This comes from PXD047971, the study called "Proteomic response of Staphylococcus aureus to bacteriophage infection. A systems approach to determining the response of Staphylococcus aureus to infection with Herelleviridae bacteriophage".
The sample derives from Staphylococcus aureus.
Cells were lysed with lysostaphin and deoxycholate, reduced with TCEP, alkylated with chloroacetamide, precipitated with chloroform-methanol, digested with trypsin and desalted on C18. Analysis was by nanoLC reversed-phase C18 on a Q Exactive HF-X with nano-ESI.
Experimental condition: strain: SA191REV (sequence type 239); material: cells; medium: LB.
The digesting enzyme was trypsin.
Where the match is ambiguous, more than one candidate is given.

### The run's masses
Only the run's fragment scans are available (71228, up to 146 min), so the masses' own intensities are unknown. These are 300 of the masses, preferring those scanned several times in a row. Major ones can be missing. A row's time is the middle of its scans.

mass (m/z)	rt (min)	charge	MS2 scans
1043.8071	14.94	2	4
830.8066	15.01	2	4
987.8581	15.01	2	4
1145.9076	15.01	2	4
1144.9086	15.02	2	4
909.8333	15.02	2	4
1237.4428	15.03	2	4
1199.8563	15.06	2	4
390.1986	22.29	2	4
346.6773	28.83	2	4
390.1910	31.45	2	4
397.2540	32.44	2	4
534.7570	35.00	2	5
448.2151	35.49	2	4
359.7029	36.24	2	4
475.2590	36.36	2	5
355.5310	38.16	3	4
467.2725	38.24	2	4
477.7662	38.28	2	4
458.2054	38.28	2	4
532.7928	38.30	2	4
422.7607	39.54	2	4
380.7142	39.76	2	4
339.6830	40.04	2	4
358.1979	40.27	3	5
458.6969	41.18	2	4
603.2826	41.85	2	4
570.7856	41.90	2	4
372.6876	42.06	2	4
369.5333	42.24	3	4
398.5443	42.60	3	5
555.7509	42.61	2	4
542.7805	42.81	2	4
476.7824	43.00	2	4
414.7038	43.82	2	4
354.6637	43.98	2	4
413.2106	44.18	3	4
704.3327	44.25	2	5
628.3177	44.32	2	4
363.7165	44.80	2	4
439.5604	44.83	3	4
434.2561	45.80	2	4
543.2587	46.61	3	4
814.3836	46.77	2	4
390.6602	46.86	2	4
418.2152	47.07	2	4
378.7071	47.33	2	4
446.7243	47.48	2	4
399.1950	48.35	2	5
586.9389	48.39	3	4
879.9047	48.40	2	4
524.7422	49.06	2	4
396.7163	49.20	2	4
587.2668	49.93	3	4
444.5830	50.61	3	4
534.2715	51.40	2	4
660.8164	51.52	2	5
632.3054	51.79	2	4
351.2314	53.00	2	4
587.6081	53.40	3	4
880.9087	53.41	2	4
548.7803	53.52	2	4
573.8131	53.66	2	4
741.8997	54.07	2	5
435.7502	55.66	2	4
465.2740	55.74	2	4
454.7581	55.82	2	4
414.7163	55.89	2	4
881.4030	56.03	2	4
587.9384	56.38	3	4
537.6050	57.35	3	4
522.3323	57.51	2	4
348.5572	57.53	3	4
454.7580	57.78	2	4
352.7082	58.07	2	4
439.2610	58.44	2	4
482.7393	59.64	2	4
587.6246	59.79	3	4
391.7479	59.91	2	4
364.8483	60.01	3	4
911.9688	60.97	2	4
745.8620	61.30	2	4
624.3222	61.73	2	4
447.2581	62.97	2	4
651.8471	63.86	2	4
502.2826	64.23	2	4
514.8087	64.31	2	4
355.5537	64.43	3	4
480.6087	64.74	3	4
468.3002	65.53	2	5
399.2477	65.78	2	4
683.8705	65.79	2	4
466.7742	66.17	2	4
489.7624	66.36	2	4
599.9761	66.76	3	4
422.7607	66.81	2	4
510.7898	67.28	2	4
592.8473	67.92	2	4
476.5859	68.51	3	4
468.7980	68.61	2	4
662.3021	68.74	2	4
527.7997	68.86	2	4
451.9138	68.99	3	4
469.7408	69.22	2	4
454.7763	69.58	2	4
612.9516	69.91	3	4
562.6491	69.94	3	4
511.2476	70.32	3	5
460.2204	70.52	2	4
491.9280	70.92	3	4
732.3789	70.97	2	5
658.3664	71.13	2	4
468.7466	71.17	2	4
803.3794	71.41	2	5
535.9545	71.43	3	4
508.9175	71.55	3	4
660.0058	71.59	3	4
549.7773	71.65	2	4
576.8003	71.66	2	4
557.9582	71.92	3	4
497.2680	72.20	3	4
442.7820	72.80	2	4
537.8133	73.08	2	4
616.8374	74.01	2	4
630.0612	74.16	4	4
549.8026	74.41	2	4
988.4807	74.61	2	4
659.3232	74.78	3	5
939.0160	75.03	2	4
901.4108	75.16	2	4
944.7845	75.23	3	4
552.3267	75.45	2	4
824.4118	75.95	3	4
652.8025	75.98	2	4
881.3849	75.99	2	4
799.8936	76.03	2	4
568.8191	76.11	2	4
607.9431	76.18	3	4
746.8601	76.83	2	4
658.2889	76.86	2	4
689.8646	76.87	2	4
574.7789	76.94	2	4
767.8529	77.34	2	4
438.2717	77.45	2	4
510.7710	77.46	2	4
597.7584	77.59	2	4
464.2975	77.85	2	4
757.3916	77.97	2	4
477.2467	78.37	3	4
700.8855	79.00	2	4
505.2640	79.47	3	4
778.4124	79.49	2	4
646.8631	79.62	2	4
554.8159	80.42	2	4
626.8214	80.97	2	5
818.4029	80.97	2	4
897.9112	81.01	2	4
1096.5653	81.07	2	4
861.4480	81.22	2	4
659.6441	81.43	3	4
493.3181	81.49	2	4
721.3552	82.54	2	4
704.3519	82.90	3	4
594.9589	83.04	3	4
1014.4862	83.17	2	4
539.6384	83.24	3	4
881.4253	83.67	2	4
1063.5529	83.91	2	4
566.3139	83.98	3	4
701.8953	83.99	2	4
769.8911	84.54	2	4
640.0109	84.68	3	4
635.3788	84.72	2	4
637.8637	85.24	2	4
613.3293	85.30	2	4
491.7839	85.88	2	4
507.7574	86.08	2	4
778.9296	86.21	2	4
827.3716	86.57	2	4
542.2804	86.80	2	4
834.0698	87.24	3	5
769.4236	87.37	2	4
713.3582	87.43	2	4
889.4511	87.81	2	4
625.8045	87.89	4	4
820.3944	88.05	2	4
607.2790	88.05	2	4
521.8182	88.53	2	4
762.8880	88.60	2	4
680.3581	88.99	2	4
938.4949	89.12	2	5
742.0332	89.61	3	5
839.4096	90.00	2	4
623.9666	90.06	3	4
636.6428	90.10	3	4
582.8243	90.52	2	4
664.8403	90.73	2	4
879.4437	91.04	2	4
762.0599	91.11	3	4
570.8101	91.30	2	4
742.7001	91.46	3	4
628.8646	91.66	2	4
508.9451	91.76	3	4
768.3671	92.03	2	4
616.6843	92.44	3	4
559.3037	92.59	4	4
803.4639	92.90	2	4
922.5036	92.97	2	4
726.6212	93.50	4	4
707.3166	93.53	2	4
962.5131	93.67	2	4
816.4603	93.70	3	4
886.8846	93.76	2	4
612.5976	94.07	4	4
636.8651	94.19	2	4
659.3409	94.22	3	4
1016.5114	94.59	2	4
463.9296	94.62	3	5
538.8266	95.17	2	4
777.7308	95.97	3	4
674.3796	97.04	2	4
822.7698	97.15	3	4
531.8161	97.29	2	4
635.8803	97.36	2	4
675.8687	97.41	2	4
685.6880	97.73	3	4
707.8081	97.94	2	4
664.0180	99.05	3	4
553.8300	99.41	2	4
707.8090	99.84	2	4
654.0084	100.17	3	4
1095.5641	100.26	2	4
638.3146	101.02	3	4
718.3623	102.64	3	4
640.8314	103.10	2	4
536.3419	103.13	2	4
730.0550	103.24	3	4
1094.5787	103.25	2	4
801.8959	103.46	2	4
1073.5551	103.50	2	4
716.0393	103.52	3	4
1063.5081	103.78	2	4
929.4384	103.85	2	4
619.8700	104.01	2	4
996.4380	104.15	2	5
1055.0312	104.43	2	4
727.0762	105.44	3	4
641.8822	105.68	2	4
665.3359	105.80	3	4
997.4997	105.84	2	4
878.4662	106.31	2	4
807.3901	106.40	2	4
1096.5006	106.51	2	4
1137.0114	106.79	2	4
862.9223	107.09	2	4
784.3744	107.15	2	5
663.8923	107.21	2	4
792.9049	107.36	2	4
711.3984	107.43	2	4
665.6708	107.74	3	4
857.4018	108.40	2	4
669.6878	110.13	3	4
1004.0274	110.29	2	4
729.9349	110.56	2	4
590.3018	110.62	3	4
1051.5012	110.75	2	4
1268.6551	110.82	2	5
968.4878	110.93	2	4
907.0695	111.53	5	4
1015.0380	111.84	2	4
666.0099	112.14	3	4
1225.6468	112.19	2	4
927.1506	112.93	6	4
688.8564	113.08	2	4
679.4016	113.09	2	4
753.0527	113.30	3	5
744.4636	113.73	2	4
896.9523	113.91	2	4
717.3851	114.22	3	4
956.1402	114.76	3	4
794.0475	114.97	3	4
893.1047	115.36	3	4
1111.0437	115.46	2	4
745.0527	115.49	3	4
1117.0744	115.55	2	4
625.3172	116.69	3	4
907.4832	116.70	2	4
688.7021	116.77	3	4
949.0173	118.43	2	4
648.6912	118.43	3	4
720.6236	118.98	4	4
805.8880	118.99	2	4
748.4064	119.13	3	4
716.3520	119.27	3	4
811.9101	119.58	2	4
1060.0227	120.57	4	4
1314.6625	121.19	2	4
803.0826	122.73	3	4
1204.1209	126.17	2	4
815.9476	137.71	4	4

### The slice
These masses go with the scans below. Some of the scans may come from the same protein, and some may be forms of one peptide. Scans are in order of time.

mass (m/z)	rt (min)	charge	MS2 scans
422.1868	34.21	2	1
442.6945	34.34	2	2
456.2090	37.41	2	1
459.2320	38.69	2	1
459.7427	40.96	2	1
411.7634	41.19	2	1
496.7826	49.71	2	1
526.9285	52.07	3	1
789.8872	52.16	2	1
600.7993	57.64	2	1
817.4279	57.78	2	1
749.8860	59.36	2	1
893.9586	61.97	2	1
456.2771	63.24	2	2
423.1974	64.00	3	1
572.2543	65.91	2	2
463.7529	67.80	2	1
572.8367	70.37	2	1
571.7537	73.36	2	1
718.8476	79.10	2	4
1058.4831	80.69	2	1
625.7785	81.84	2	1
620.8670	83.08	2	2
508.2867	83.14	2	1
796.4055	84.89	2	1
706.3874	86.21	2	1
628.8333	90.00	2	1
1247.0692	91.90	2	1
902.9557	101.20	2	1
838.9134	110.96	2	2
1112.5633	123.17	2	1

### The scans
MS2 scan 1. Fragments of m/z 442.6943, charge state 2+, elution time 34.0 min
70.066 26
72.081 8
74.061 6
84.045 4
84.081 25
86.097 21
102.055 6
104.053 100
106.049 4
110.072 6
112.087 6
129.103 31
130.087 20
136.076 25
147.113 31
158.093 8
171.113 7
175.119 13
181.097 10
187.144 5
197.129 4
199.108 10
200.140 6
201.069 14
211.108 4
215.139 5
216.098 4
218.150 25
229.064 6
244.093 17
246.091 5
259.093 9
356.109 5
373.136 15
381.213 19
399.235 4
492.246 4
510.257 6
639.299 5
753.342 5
Putative peptide: MNEEYAK, 99%
Source protein: Oligopeptidase F (pepF, A0A0D6GH02)
Fragment matches:
147.113	y1
218.150	y2
381.213	y3
510.257	y4
639.299	y5
753.342	y6
246.091	b2
129.103	y1-H2O
130.087	y1-NH3
200.140	y2-H2O
492.246	y4-H2O
229.064	b2-NH3
216.098	internal NE-CO
244.093	internal NE
259.093	internal EE
373.136	internal NEE
84.045	immonium E-H2O
84.081	immonium K-NH3
102.055	immonium E
104.053	immonium M
136.076	immonium Y

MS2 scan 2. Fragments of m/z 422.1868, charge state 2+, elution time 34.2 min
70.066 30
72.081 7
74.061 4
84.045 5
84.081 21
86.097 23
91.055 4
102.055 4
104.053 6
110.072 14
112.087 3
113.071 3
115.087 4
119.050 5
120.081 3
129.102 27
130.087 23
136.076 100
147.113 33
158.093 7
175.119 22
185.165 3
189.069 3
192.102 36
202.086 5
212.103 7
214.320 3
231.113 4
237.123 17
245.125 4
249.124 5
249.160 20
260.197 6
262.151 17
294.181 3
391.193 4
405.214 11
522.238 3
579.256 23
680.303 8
Putative peptide: YTGMESR, 99%
Source protein: Oligopeptidase F (pepF, A0A0D6GH02)
Fragment matches:
175.119	y1
262.151	y2
391.193	y3
522.238	y4
579.256	y5
680.303	y6
158.093	y1-NH3
245.125	y2-NH3
237.123	a2
74.061	immonium T
84.045	immonium E-H2O
102.055	immonium E
104.053	immonium M
112.087	immonium R-NH3
136.076	immonium Y

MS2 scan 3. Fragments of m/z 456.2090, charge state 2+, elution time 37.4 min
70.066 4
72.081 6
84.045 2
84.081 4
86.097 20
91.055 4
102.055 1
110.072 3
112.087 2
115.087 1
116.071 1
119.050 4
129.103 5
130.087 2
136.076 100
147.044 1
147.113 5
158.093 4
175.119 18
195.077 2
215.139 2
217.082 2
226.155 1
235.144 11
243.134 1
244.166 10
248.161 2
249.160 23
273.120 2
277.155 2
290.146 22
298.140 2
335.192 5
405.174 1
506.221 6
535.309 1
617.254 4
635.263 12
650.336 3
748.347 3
Putative peptide: YLETDDR, 99%
Source protein: Oligopeptidase F (pepF, A0A0D6GH02)
Fragment matches:
175.119	y1
290.146	y2
405.174	y3
506.221	y4
635.263	y5
748.347	y6
277.155	b2
158.093	y1-NH3
273.120	y2-NH3
617.254	y5-H2O
249.160	a2
215.139	internal LE-CO
217.082	internal TD
243.134	internal LE
84.045	immonium E-H2O
86.097	immonium L/I
102.055	immonium E
112.087	immonium R-NH3
136.076	immonium Y

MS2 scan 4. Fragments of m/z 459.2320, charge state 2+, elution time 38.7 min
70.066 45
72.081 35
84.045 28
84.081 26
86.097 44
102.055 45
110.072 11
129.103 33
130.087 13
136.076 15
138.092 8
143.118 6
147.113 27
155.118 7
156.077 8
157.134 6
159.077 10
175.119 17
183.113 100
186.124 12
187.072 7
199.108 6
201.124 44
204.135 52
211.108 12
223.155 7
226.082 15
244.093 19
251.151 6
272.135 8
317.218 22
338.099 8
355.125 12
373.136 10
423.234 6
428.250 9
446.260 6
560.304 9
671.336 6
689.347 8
Putative peptide: EVENELGK, 99%
Source protein: Oligopeptidase F (pepF, A0A0D6GH02)
Fragment matches:
147.113	y1
204.135	y2
317.218	y3
446.260	y4
560.304	y5
689.347	y6
129.103	y1-H2O
130.087	y1-NH3
186.124	y2-H2O
428.250	y4-H2O
671.336	y6-H2O
211.108	b2-H2O
102.055	a1
201.124	a2
226.082	internal EN-H2O
244.093	internal EN
355.125	internal ENE-H2O
373.136	internal ENE
72.081	immonium V
84.045	immonium E-H2O
84.081	immonium K-NH3
86.097	immonium L/I

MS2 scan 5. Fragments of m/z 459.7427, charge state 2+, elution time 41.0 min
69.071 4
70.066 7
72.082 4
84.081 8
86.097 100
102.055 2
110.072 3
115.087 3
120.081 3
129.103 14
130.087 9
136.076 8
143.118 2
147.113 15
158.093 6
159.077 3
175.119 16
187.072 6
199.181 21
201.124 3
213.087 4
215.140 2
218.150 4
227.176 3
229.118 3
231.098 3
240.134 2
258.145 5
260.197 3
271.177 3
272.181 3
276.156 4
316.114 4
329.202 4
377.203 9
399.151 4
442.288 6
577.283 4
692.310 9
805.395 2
Putative peptide: ILDAETEK, 99%
Source protein: Oligopeptidase F (pepF, A0A0D6GH02)
Fragment matches:
147.113	y1
276.156	y2
377.203	y3
577.283	y5
692.310	y6
805.395	y7
227.176	b2
129.103	y1-H2O
130.087	y1-NH3
258.145	y2-H2O
199.181	a2
159.077	internal DA-CO
187.072	internal DA
201.124	internal LD-CO
213.087	internal ET-H2O
229.118	internal LD
231.098	internal ET
316.114	internal DAE
84.081	immonium K-NH3
86.097	immonium L/I
102.055	immonium E

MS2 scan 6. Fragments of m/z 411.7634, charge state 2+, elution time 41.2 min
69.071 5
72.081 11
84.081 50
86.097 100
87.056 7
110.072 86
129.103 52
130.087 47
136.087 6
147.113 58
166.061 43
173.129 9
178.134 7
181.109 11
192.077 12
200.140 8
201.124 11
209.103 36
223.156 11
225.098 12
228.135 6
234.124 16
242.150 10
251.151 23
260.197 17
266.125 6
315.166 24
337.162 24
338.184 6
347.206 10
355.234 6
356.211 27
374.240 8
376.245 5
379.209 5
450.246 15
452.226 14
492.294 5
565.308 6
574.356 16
Putative peptide: AHQLIIK, 99%
Source protein: Oligopeptidase F (pepF, A0A0D6GH02)
Fragment matches:
147.113	y1
260.197	y2
376.245	y6++
209.103	b2
337.162	b3
450.246	b4
129.103	y1-H2O
130.087	y1-NH3
181.109	a2
242.150	internal QL
266.125	internal HQ
355.234	internal QLI
379.209	internal HQL
492.294	internal HQLI
84.081	immonium K-NH3
86.097	immonium L/I
110.072	immonium H

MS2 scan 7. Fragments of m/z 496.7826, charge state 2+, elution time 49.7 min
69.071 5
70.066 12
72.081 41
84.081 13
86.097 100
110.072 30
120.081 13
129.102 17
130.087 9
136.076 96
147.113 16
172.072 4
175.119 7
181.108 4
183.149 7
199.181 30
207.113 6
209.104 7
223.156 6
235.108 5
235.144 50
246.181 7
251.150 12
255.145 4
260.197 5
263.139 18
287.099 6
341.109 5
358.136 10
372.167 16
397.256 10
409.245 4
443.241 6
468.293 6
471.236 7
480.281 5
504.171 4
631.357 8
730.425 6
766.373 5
Putative peptide: VYVYAHLK, 99%
Source protein: Oligopeptidase F (pepF, A0A0D6GH02)
Fragment matches:
147.113	y1
260.197	y2
397.256	y3
468.293	y4
631.357	y5
730.425	y6
263.139	b2
129.102	y1-H2O
130.087	y1-NH3
235.144	a2
181.108	internal AH-CO
207.113	internal YA-CO
209.104	internal AH
223.156	internal HL-CO
235.108	internal YA
251.150	internal HL
372.167	internal YAH
471.236	internal VYAH
72.081	immonium V
84.081	immonium K-NH3
86.097	immonium L/I
110.072	immonium H
136.076	immonium Y

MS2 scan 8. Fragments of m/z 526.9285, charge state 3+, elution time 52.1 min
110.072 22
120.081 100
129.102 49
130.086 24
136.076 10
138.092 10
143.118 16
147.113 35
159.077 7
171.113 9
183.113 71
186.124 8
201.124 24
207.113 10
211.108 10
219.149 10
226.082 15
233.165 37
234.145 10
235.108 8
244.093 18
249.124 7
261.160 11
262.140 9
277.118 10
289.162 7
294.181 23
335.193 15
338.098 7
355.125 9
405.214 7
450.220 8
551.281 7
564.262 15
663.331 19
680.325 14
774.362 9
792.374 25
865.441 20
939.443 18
Putative peptide: EVENELGKEEQFK, 90%
Source protein: Oligopeptidase F (pepF, A0A0D6GH02)
Fragment matches:
147.113	y1
294.181	y2
551.281	y4
680.325	y5
865.441	y7
129.102	y1-H2O
130.086	y1-NH3
405.214	y3-NH3
211.108	b2-H2O
201.124	a2
120.081	immonium F
Looks chimeric with: IFEVNDTSK, charge 2, m/z 526.77; its peaks: y2 234.145, b2 261.160, y3 335.193, y4 450.220, y5 564.262, y6 663.331, y7 792.374, y8 939.443

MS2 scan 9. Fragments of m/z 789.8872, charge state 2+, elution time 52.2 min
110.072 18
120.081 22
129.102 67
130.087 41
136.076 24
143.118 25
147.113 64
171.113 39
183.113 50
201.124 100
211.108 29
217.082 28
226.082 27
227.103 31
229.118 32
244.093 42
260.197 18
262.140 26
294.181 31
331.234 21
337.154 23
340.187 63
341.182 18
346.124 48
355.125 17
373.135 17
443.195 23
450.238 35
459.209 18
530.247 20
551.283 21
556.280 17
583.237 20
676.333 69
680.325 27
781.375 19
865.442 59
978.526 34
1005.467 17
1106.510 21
The same neutral mass as scan 8, at another charge and at about the same time. Recurring here: that scan's y1, y2, y4, y5 and y7.
Putative peptide: EVENELGKEEQFK, 99%
Source protein: Oligopeptidase F (pepF, A0A0D6GH02)
Fragment matches:
147.113	y1
294.181	y2
551.283	y4
680.325	y5
865.442	y7
978.526	y8
229.118	b2
129.102	y1-H2O
130.087	y1-NH3
211.108	b2-H2O
583.237	b5-H2O
201.124	a2
781.375	p-NH3++
355.125	internal ENE-H2O
373.135	internal ENE
120.081	immonium F

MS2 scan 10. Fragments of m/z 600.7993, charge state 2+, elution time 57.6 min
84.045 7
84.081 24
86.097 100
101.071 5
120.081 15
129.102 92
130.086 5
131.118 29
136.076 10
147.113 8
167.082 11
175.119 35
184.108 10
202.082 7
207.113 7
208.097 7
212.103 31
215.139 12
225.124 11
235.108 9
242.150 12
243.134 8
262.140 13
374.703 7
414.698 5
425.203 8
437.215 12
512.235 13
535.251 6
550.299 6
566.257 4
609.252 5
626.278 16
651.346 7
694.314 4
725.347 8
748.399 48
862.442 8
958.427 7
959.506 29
Putative peptide: IQSFVNSYDK, 99%
Source protein: Oligopeptidase F (pepF, A0A0D6GH02)
Fragment matches:
147.113	y1
262.140	y2
425.203	y3
512.235	y4
626.278	y5
725.347	y6
242.150	b2
129.102	y1-H2O
130.086	y1-NH3
609.252	y5-NH3
535.251	y9-H2O++
225.124	b2-NH3
84.045	immonium Q-NH3
84.081	immonium K-NH3
86.097	immonium L/I
101.071	immonium Q
120.081	immonium F
136.076	immonium Y

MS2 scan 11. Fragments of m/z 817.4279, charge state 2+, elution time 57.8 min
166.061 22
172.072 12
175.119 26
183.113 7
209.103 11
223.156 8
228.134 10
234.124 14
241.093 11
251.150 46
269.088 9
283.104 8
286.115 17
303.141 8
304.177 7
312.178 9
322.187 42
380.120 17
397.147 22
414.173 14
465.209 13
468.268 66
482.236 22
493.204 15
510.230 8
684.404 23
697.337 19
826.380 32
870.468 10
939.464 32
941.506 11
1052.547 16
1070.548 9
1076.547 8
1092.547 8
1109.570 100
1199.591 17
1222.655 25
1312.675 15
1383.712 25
Putative peptide: IHAIEEAGEPLTPTR, 99%
Source protein: Oligopeptidase F (pepF, A0A0D6GH02)
Fragment matches:
175.119	y1
684.404	y6
870.468	y8
941.506	y9
1070.548	y10
1199.591	y11
1312.675	y12
1383.712	y13
251.150	b2
322.187	b3
304.177	b3-H2O
223.156	a2

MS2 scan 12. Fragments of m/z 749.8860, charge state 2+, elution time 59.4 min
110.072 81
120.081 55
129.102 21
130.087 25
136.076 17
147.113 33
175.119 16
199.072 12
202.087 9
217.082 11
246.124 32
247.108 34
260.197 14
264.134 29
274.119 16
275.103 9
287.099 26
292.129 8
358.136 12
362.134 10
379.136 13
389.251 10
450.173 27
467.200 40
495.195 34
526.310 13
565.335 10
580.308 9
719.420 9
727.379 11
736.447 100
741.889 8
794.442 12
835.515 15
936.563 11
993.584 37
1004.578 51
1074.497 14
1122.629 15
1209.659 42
Putative peptide: DGNAHPLTQGTFIK, 99%
Source protein: Oligopeptidase F (pepF, A0A0D6GH02)
Fragment matches:
147.113	y1
260.197	y2
565.335	y5
794.442	y7
1004.578	y9
287.099	b3
358.136	b4
495.195	b5
129.102	y1-H2O
130.087	y1-NH3
1074.497	b11-H2O
467.200	a5
110.072	immonium H
120.081	immonium F

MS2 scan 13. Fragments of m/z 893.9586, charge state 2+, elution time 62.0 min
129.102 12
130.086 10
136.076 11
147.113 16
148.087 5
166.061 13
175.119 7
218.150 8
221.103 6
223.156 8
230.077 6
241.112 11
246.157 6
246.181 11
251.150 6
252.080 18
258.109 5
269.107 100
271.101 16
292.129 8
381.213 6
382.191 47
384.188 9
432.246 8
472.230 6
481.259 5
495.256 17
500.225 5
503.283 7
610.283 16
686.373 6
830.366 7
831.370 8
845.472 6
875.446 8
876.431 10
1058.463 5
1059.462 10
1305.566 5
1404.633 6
Putative peptide: AYGAHNNTLGATLAGEVK, 90%
Source protein: Oligopeptidase F (pepF, A0A0D6GH02)
Fragment matches:
147.113	y1
246.181	y2
432.246	y4
503.283	y5
845.472	y9
292.129	b3
500.225	b5
129.102	y1-H2O
130.086	y1-NH3
472.230	a5
136.076	immonium Y

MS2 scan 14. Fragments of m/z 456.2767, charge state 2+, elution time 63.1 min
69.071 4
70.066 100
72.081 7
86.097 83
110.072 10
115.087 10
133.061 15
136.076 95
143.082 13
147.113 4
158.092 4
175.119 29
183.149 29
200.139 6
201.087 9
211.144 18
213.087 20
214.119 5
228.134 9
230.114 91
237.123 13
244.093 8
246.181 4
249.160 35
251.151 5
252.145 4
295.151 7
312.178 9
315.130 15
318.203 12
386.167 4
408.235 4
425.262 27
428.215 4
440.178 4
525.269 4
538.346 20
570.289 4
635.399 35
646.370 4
Putative peptide: YLPLLHR, 98%
Source protein: Oligopeptidase F (pepF, A0A0D6GH02)
Fragment matches:
175.119	y1
312.178	y2
425.262	y3
538.346	y4
635.399	y5
318.203	y5++
158.092	y1-NH3
295.151	y2-NH3
408.235	y3-NH3
249.160	a2
183.149	internal LP-CO
211.144	internal LP
251.151	internal LH
70.066	immonium P
86.097	immonium L/I
110.072	immonium H
136.076	immonium Y

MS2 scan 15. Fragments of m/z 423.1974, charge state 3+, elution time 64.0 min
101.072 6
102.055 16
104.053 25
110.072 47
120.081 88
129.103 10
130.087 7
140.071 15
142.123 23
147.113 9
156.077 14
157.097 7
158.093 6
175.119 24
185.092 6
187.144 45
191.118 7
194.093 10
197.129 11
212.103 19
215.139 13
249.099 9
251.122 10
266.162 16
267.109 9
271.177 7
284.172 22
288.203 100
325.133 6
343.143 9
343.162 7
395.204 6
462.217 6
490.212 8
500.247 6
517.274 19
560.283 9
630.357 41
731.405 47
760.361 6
Putative peptide: QTMFAEFEHK, 90%
Source protein: Oligopeptidase F (pepF, A0A0D6GH02)
Fragment matches:
147.113	y1
284.172	y2
560.283	y4
760.361	y6
129.103	y1-H2O
130.087	y1-NH3
266.162	y2-H2O
395.204	y3-H2O
212.103	b2-H2O
343.143	b3-H2O
490.212	b4-H2O
101.072	a1
102.055	immonium E
104.053	immonium M
110.072	immonium H
120.081	immonium F

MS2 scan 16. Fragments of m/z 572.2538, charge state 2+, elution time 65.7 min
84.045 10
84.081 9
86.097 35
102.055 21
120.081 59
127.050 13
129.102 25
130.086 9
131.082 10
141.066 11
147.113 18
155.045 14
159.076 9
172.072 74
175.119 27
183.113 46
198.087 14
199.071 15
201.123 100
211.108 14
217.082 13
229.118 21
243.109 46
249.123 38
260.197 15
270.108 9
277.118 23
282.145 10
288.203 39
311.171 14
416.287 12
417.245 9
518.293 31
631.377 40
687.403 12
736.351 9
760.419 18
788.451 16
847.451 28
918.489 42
Putative peptide: FEMPYEEAK, 90%
Source protein: Oligopeptidase F (pepF, A0A0D6GH02)
Fragment matches:
147.113	y1
736.351	y6
277.118	b2
129.102	y1-H2O
130.086	y1-NH3
201.123	y2-NH3
249.123	a2
84.045	immonium E-H2O
84.081	immonium K-NH3
102.055	immonium E
120.081	immonium F

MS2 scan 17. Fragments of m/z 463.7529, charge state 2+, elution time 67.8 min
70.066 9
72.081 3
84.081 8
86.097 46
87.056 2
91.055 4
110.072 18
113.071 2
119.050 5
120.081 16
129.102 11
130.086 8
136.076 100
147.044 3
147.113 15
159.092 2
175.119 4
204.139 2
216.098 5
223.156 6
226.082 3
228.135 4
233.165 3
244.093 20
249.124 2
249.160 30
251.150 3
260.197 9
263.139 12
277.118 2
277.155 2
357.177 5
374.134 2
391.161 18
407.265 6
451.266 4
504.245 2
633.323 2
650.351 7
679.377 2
Putative peptide: YINEFLK, 75%; or YLNEFLK, 20%
These differ only by I and L, which have the same mass.
Source protein: Oligopeptidase F (pepF, A0A0D6GH02)
Fragment matches, assuming the first:
147.113	y1
260.197	y2
407.265	y3
650.351	y5
277.155	b2
129.102	y1-H2O
130.086	y1-NH3
633.323	y5-NH3
249.160	a2
216.098	internal NE-CO
226.082	internal NE-H2O
228.135	internal IN
244.093	internal NE
249.124	internal EF-CO
277.118	internal EF
357.177	internal INE
391.161	internal NEF
504.245	internal INEF
84.081	immonium K-NH3
86.097	immonium L/I
87.056	immonium N
120.081	immonium F
136.076	immonium Y

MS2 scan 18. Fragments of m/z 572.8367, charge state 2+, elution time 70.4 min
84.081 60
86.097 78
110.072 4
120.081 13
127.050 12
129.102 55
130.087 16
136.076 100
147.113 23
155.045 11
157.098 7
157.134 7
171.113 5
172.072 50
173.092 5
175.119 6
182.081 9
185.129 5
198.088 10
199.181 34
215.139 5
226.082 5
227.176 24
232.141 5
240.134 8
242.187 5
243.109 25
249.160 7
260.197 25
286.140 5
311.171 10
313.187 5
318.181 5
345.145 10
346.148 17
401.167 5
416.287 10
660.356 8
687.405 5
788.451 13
Putative peptide: KELLGLDDLK at M+1, 80%; or something else, 20%
Source protein: Oligopeptidase F (pepF, A0A0D6GH02), if the peptide is right
Fragment matches:
147.113	y1
260.197	y2
660.356	y6
129.102	y1-H2O
130.087	y1-NH3
242.187	y2-H2O
240.134	b2-H2O
286.140	internal GLD
401.167	internal GLDD
84.081	immonium K-NH3
86.097	immonium L/I

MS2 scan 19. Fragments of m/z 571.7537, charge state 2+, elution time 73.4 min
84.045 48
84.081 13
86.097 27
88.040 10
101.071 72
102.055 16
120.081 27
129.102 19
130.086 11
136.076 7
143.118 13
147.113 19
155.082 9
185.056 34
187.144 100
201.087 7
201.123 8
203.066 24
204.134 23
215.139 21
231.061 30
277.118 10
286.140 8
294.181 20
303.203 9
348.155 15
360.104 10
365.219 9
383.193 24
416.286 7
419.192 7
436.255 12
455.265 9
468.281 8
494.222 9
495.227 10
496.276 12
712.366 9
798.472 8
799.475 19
Putative peptide: DDEAFEAAFK, 99%
Source protein: Oligopeptidase F (pepF, A0A0D6GH02)
Fragment matches:
147.113	y1
294.181	y2
365.219	y3
436.255	y4
712.366	y6
231.061	b2
360.104	b3
129.102	y1-H2O
130.086	y1-NH3
88.040	a1
203.066	a2
348.155	internal EAF
419.192	internal AFEA
84.045	immonium E-H2O
84.081	immonium K-NH3
102.055	immonium E
120.081	immonium F

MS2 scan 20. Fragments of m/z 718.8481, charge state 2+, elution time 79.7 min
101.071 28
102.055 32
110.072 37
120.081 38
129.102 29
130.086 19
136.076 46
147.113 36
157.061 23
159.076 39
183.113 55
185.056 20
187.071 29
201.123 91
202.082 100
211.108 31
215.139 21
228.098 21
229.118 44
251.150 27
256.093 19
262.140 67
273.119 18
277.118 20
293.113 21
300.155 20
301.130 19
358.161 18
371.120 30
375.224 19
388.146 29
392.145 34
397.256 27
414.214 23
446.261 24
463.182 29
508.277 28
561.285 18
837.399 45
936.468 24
Putative peptide: SNADLVFEDAIDK, 99%
Source protein: Oligopeptidase F (pepF, A0A0D6GH02)
Fragment matches:
147.113	y1
262.140	y2
375.224	y3
446.261	y4
561.285	y5
837.399	y7
936.468	y8
202.082	b2
273.119	b3
388.146	b4
129.102	y1-H2O
130.086	y1-NH3
185.056	b2-NH3
256.093	b3-NH3
371.120	b4-NH3
300.155	internal ADL
392.145	internal FED
463.182	internal FEDA
102.055	immonium E
120.081	immonium F

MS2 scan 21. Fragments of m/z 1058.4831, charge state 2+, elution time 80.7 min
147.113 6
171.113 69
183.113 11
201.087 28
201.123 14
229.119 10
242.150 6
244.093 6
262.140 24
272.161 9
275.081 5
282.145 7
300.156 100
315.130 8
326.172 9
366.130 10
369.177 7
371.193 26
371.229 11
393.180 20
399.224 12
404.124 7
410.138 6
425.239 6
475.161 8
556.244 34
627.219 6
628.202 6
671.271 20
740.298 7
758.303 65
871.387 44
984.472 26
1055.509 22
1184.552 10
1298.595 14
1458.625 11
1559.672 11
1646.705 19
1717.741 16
Putative peptide: VAEVASTC(+57.02)NEALLSDYMDK, 99%
Source protein: Oligopeptidase F (pepF, A0A0D6GH02)
Fragment matches:
147.113	y1
262.140	y2
393.180	y3
556.244	y4
671.271	y5
758.303	y6
871.387	y7
984.472	y8
1055.509	y9
1184.552	y10
1298.595	y11
1458.625	y12
1559.672	y13
1646.705	y14
1717.741	y15
171.113	b2
300.156	b3
399.224	b4
740.298	y6-H2O
282.145	b3-H2O
272.161	a3
371.229	a4
183.113	internal LS-H2O
201.087	internal AE
201.123	internal LS
229.119	internal EV
244.093	internal NE
275.081	internal C(+57.02)N
315.130	internal NEA
366.130	internal SDY
371.193	internal AEVA
404.124	internal C(+57.02)NE
410.138	internal DYM
475.161	internal C(+57.02)NEA

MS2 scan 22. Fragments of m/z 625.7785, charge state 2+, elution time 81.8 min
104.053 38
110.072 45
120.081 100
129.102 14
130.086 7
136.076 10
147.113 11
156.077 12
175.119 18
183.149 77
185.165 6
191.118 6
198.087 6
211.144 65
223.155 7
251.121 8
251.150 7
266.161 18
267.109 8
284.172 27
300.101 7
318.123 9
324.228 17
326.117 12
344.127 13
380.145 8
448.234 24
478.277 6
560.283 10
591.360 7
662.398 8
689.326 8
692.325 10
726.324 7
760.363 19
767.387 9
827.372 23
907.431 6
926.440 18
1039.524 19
Against scan 15, this peptide measures about 17.03 Da lighter. Recurring here: scan 15's y1, y2, y4 and y6.
Putative peptide: (-17.03)-QTMFAEFEHK, 99%
Source protein: Oligopeptidase F (pepF, A0A0D6GH02)
Fragment matches:
147.113	y1
284.172	y2
560.283	y4
689.326	y5
760.363	y6
907.431	y7
344.127	b3
129.102	y1-H2O
130.086	y1-NH3
266.161	y2-H2O
326.117	b3-H2O
267.109	internal EH
104.053	immonium M
110.072	immonium H
120.081	immonium F
Looks chimeric with: HILNLAIGGTAVGTGINAHPEFGDK, charge 4, m/z 626.33; its peaks: b2 251.150, b4 478.277, b5 591.360, b6 662.398, y6 692.325

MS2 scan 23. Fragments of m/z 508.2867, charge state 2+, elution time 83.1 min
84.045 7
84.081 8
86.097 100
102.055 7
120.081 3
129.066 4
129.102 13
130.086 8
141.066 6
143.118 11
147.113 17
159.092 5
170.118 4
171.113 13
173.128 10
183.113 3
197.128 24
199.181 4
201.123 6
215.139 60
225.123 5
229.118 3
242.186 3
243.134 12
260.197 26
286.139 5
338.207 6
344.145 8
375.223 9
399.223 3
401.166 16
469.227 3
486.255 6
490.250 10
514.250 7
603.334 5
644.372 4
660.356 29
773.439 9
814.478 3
Putative peptide: ELLGLDDLK, 99%
Source protein: Oligopeptidase F (pepF, A0A0D6GH02)
Fragment matches:
147.113	y1
260.197	y2
375.223	y3
490.250	y4
603.334	y5
660.356	y6
773.439	y7
243.134	b2
129.102	y1-H2O
130.086	y1-NH3
242.186	y2-H2O
225.123	b2-H2O
338.207	b3-H2O
102.055	a1
215.139	a2
143.118	internal LG-CO
171.113	internal LG
201.123	internal LD-CO
229.118	internal LD
286.139	internal GLD
344.145	internal LDD
399.223	internal LGLD
401.166	internal GLDD
84.045	immonium E-H2O
84.081	immonium K-NH3
86.097	immonium L/I

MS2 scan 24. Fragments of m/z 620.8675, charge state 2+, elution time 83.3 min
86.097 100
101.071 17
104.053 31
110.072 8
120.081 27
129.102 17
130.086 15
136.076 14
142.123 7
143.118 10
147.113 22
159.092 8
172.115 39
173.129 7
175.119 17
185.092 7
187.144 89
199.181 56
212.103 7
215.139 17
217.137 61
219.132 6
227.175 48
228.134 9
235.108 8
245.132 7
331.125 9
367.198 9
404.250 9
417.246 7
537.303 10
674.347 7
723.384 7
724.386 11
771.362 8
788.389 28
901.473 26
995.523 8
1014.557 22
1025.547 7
Putative peptide: LLLLNQELER, 99%
Source protein: Oligopeptidase F (pepF, A0A0D6GH02)
Fragment matches:
175.119	y1
417.246	y3
674.347	y5
788.389	y6
901.473	y7
1014.557	y8
227.175	b2
771.362	y6-NH3
199.181	a2
86.097	immonium L/I
101.071	immonium Q

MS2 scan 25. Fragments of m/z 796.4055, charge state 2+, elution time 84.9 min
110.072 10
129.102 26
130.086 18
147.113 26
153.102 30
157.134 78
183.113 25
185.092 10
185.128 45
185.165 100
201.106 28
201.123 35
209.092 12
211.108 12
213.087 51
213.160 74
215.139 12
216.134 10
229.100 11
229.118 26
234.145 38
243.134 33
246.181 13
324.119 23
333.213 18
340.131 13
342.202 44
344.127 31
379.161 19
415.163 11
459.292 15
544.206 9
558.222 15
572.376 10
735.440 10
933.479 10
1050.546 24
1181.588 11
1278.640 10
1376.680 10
Putative peptide: ALEPMGEEYLNVVK, 99%
Source protein: Oligopeptidase F (pepF, A0A0D6GH02)
Fragment matches:
147.113	y1
246.181	y2
459.292	y4
572.376	y5
735.440	y6
1050.546	y9
1181.588	y10
1278.640	y11
185.128	b2
129.102	y1-H2O
130.086	y1-NH3
157.134	a2
415.163	internal EPMG
544.206	internal PMGEE

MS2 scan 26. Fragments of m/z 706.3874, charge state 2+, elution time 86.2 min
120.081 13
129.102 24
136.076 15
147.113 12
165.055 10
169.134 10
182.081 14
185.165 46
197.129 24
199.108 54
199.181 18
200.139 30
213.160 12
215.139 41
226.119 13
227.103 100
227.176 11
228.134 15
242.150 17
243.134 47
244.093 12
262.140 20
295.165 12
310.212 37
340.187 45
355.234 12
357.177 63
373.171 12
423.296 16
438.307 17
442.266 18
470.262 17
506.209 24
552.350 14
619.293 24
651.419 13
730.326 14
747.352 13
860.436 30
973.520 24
Putative peptide: LVPEILQIDEDK, 99%
Source protein: Oligopeptidase F (pepF, A0A0D6GH02)
Fragment matches:
147.113	y1
262.140	y2
506.209	y4
619.293	y5
747.352	y6
860.436	y7
973.520	y8
213.160	b2
310.212	b3
129.102	y1-H2O
373.171	y3-H2O
730.326	y6-NH3
185.165	a2
340.187	internal PEI
355.234	internal ILQ
357.177	internal QID
470.262	internal LQID

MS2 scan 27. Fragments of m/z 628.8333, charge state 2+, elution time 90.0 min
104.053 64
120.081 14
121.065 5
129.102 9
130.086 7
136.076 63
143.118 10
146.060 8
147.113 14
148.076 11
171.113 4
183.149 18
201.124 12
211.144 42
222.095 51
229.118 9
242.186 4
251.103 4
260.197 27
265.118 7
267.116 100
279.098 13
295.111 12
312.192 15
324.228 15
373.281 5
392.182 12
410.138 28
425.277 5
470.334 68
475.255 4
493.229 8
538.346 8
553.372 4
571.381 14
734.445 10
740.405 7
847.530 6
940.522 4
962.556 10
Putative peptide: MYDLYTPLIK, 50%; or MYDIYTPLIK, 50%
These differ only by I and L, which have the same mass.
Source protein: Oligopeptidase F (pepF, A0A0D6GH02)
Fragment matches, assuming the first:
147.113	y1
260.197	y2
373.281	y3
470.334	y4
571.381	y5
734.445	y6
847.530	y7
962.556	y8
295.111	b2
410.138	b3
129.102	y1-H2O
130.086	y1-NH3
242.186	y2-H2O
553.372	y5-H2O
267.116	a2
183.149	internal PL-CO
201.124	internal DL-CO
211.144	internal PL
229.118	internal DL
251.103	internal YD-CO
265.118	internal YT
279.098	internal YD
312.192	internal TPL
324.228	internal PLI
392.182	internal YDL
425.277	internal TPLI
475.255	internal LYTP
493.229	internal DLYT
104.053	immonium M
136.076	immonium Y

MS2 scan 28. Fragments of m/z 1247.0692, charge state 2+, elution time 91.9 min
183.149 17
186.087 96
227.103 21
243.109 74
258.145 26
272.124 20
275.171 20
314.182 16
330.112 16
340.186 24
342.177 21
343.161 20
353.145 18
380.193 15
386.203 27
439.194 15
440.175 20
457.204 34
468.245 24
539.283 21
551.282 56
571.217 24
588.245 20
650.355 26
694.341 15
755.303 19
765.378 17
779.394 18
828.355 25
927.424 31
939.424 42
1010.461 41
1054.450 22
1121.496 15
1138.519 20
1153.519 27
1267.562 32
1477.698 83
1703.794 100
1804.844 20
Putative peptide: NAGVDMTTPEPIEQAC(+57.02)EVFEQK, 99%
Source protein: Oligopeptidase F (pepF, A0A0D6GH02)
Fragment matches:
275.171	y2
551.282	y4
650.355	y5
779.394	y6
939.424	y7
1010.461	y8
1138.519	y9
1267.562	y10
1477.698	y12
1703.794	y14
1804.844	y15
186.087	b2
243.109	b3
342.177	b4
457.204	b5
588.245	b6
258.145	y2-NH3
386.203	y3-H2O
1121.496	y9-NH3
439.194	b5-H2O
440.175	b5-NH3
571.217	b6-NH3
314.182	a4
227.103	internal PE
272.124	internal GVD
340.186	internal EPI
343.161	internal AGVD
468.245	internal PIEQ
539.283	internal PIEQA
694.341	internal PEPIEQ

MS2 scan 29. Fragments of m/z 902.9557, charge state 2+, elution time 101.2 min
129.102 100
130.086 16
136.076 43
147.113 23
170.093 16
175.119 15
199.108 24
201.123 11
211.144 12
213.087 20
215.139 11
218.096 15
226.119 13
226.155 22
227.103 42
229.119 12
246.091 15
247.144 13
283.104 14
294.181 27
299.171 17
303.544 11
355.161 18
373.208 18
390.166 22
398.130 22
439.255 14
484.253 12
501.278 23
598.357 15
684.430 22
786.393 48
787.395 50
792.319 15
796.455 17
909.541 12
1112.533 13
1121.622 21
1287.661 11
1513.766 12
Putative peptide: KYPEYTWDLTTIFK, 90%
Source protein: Oligopeptidase F (pepF, A0A0D6GH02)
Fragment matches:
147.113	y1
294.181	y2
1287.661	y10
1513.766	y12
129.102	y1-H2O
130.086	y1-NH3
136.076	immonium Y

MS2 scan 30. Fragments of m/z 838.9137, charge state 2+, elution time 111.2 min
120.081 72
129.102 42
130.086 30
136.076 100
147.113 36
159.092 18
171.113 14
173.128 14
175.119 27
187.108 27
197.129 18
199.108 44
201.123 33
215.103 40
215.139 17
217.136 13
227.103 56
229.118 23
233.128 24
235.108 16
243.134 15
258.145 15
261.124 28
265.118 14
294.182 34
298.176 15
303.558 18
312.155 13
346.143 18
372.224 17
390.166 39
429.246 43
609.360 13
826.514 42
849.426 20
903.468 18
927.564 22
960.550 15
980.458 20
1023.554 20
Putative peptide: YPEYTWDLTTIFK, 99%
Source protein: Oligopeptidase F (pepF, A0A0D6GH02)
Fragment matches:
147.113	y1
294.182	y2
609.360	y5
1023.554	y8
261.124	b2
390.166	b3
129.102	y1-H2O
130.086	y1-NH3
233.128	a2
120.081	immonium F
136.076	immonium Y
159.092	immonium W

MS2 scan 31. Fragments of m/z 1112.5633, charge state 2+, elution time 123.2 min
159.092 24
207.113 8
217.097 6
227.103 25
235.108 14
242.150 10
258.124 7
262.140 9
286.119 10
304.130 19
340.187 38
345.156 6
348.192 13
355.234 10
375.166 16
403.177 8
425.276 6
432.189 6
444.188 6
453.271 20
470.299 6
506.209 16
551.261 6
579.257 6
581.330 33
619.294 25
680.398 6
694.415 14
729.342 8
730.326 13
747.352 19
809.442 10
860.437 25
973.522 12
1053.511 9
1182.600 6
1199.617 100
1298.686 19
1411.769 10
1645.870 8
Compared with scan 26, this peptide measures about 812.35 Da heavier. Recurring here: scan 26's y2, y4, y5, y6, y7 and y8.
Putative peptide: FSSAWSFLVPEILQIDEDK, 99%
Source protein: Oligopeptidase F (pepF, A0A0D6GH02)
Fragment matches:
262.140	y2
506.209	y4
619.294	y5
747.352	y6
860.437	y7
973.522	y8
1199.617	y10
1298.686	y11
1411.769	y12
1645.870	y14
235.108	b2
579.257	b5
729.342	y6-H2O
730.326	y6-NH3
1182.600	y10-NH3
217.097	b2-H2O
304.130	b3-H2O
375.166	b4-H2O
207.113	a2
551.261	a5
227.103	internal PE
242.150	internal LQ
258.124	internal AW
340.187	internal PEI
345.156	internal SAW
348.192	internal SFL
355.234	internal ILQ
432.189	internal SSAW
453.271	internal PEIL
581.330	internal PEILQ
694.415	internal PEILQI
159.092	immonium W

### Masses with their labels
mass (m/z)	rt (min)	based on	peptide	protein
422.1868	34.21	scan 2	YTGMESR	pepF
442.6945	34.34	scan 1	MNEEYAK	pepF
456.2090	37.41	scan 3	YLETDDR	pepF
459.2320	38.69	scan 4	EVENELGK	pepF
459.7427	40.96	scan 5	ILDAETEK	pepF
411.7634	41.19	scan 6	AHQLIIK	pepF
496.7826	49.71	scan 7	VYVYAHLK	pepF
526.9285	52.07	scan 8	EVENELGKEEQFK	pepF
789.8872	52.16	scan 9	EVENELGKEEQFK	pepF
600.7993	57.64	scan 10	IQSFVNSYDK	pepF
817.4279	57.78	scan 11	IHAIEEAGEPLTPTR	pepF
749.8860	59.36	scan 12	DGNAHPLTQGTFIK	pepF
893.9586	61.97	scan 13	AYGAHNNTLGATLAGEVK	pepF
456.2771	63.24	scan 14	YLPLLHR	pepF
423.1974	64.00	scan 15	QTMFAEFEHK	pepF
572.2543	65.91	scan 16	FEMPYEEAK	pepF
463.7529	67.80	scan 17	YINEFLK (I or L uncertain)	pepF
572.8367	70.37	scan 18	KELLGLDDLK at M+1 (uncertain)	pepF, if the peptide is right
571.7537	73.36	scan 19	DDEAFEAAFK	pepF
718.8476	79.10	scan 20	SNADLVFEDAIDK	pepF
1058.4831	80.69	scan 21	VAEVASTC(+57.02)NEALLSDYMDK	pepF
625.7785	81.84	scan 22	(-17.03)-QTMFAEFEHK	pepF
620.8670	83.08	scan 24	LLLLNQELER	pepF
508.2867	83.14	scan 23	ELLGLDDLK	pepF
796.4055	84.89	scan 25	ALEPMGEEYLNVVK	pepF
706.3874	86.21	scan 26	LVPEILQIDEDK	pepF
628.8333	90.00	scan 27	MYDLYTPLIK (I or L uncertain)	pepF
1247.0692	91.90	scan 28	NAGVDMTTPEPIEQAC(+57.02)EVFEQK	pepF
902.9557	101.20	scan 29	KYPEYTWDLTTIFK	pepF
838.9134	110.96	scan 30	YPEYTWDLTTIFK	pepF
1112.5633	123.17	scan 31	FSSAWSFLVPEILQIDEDK	pepF

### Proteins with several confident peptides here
- Scans 1, 2, 3, 4, 5, 6, 7, 8, 9, 10, 11, 12, 13, 14, 15, 16, 17, 19, 20, 21, 22, 23, 24, 25, 26, 27, 28, 29, 30 and 31: 28 peptides of Oligopeptidase F (pepF, A0A0D6GH02). These scans cover residues 13-49, 76-83, 93-135, 153-160, 180-213, 226-243, 282-288, 295-313, 317-325, 331-344, 418-436, 444-453, 461-492, 552-558 and 571-592 of its 602 residues. Scan 18 may belong here too.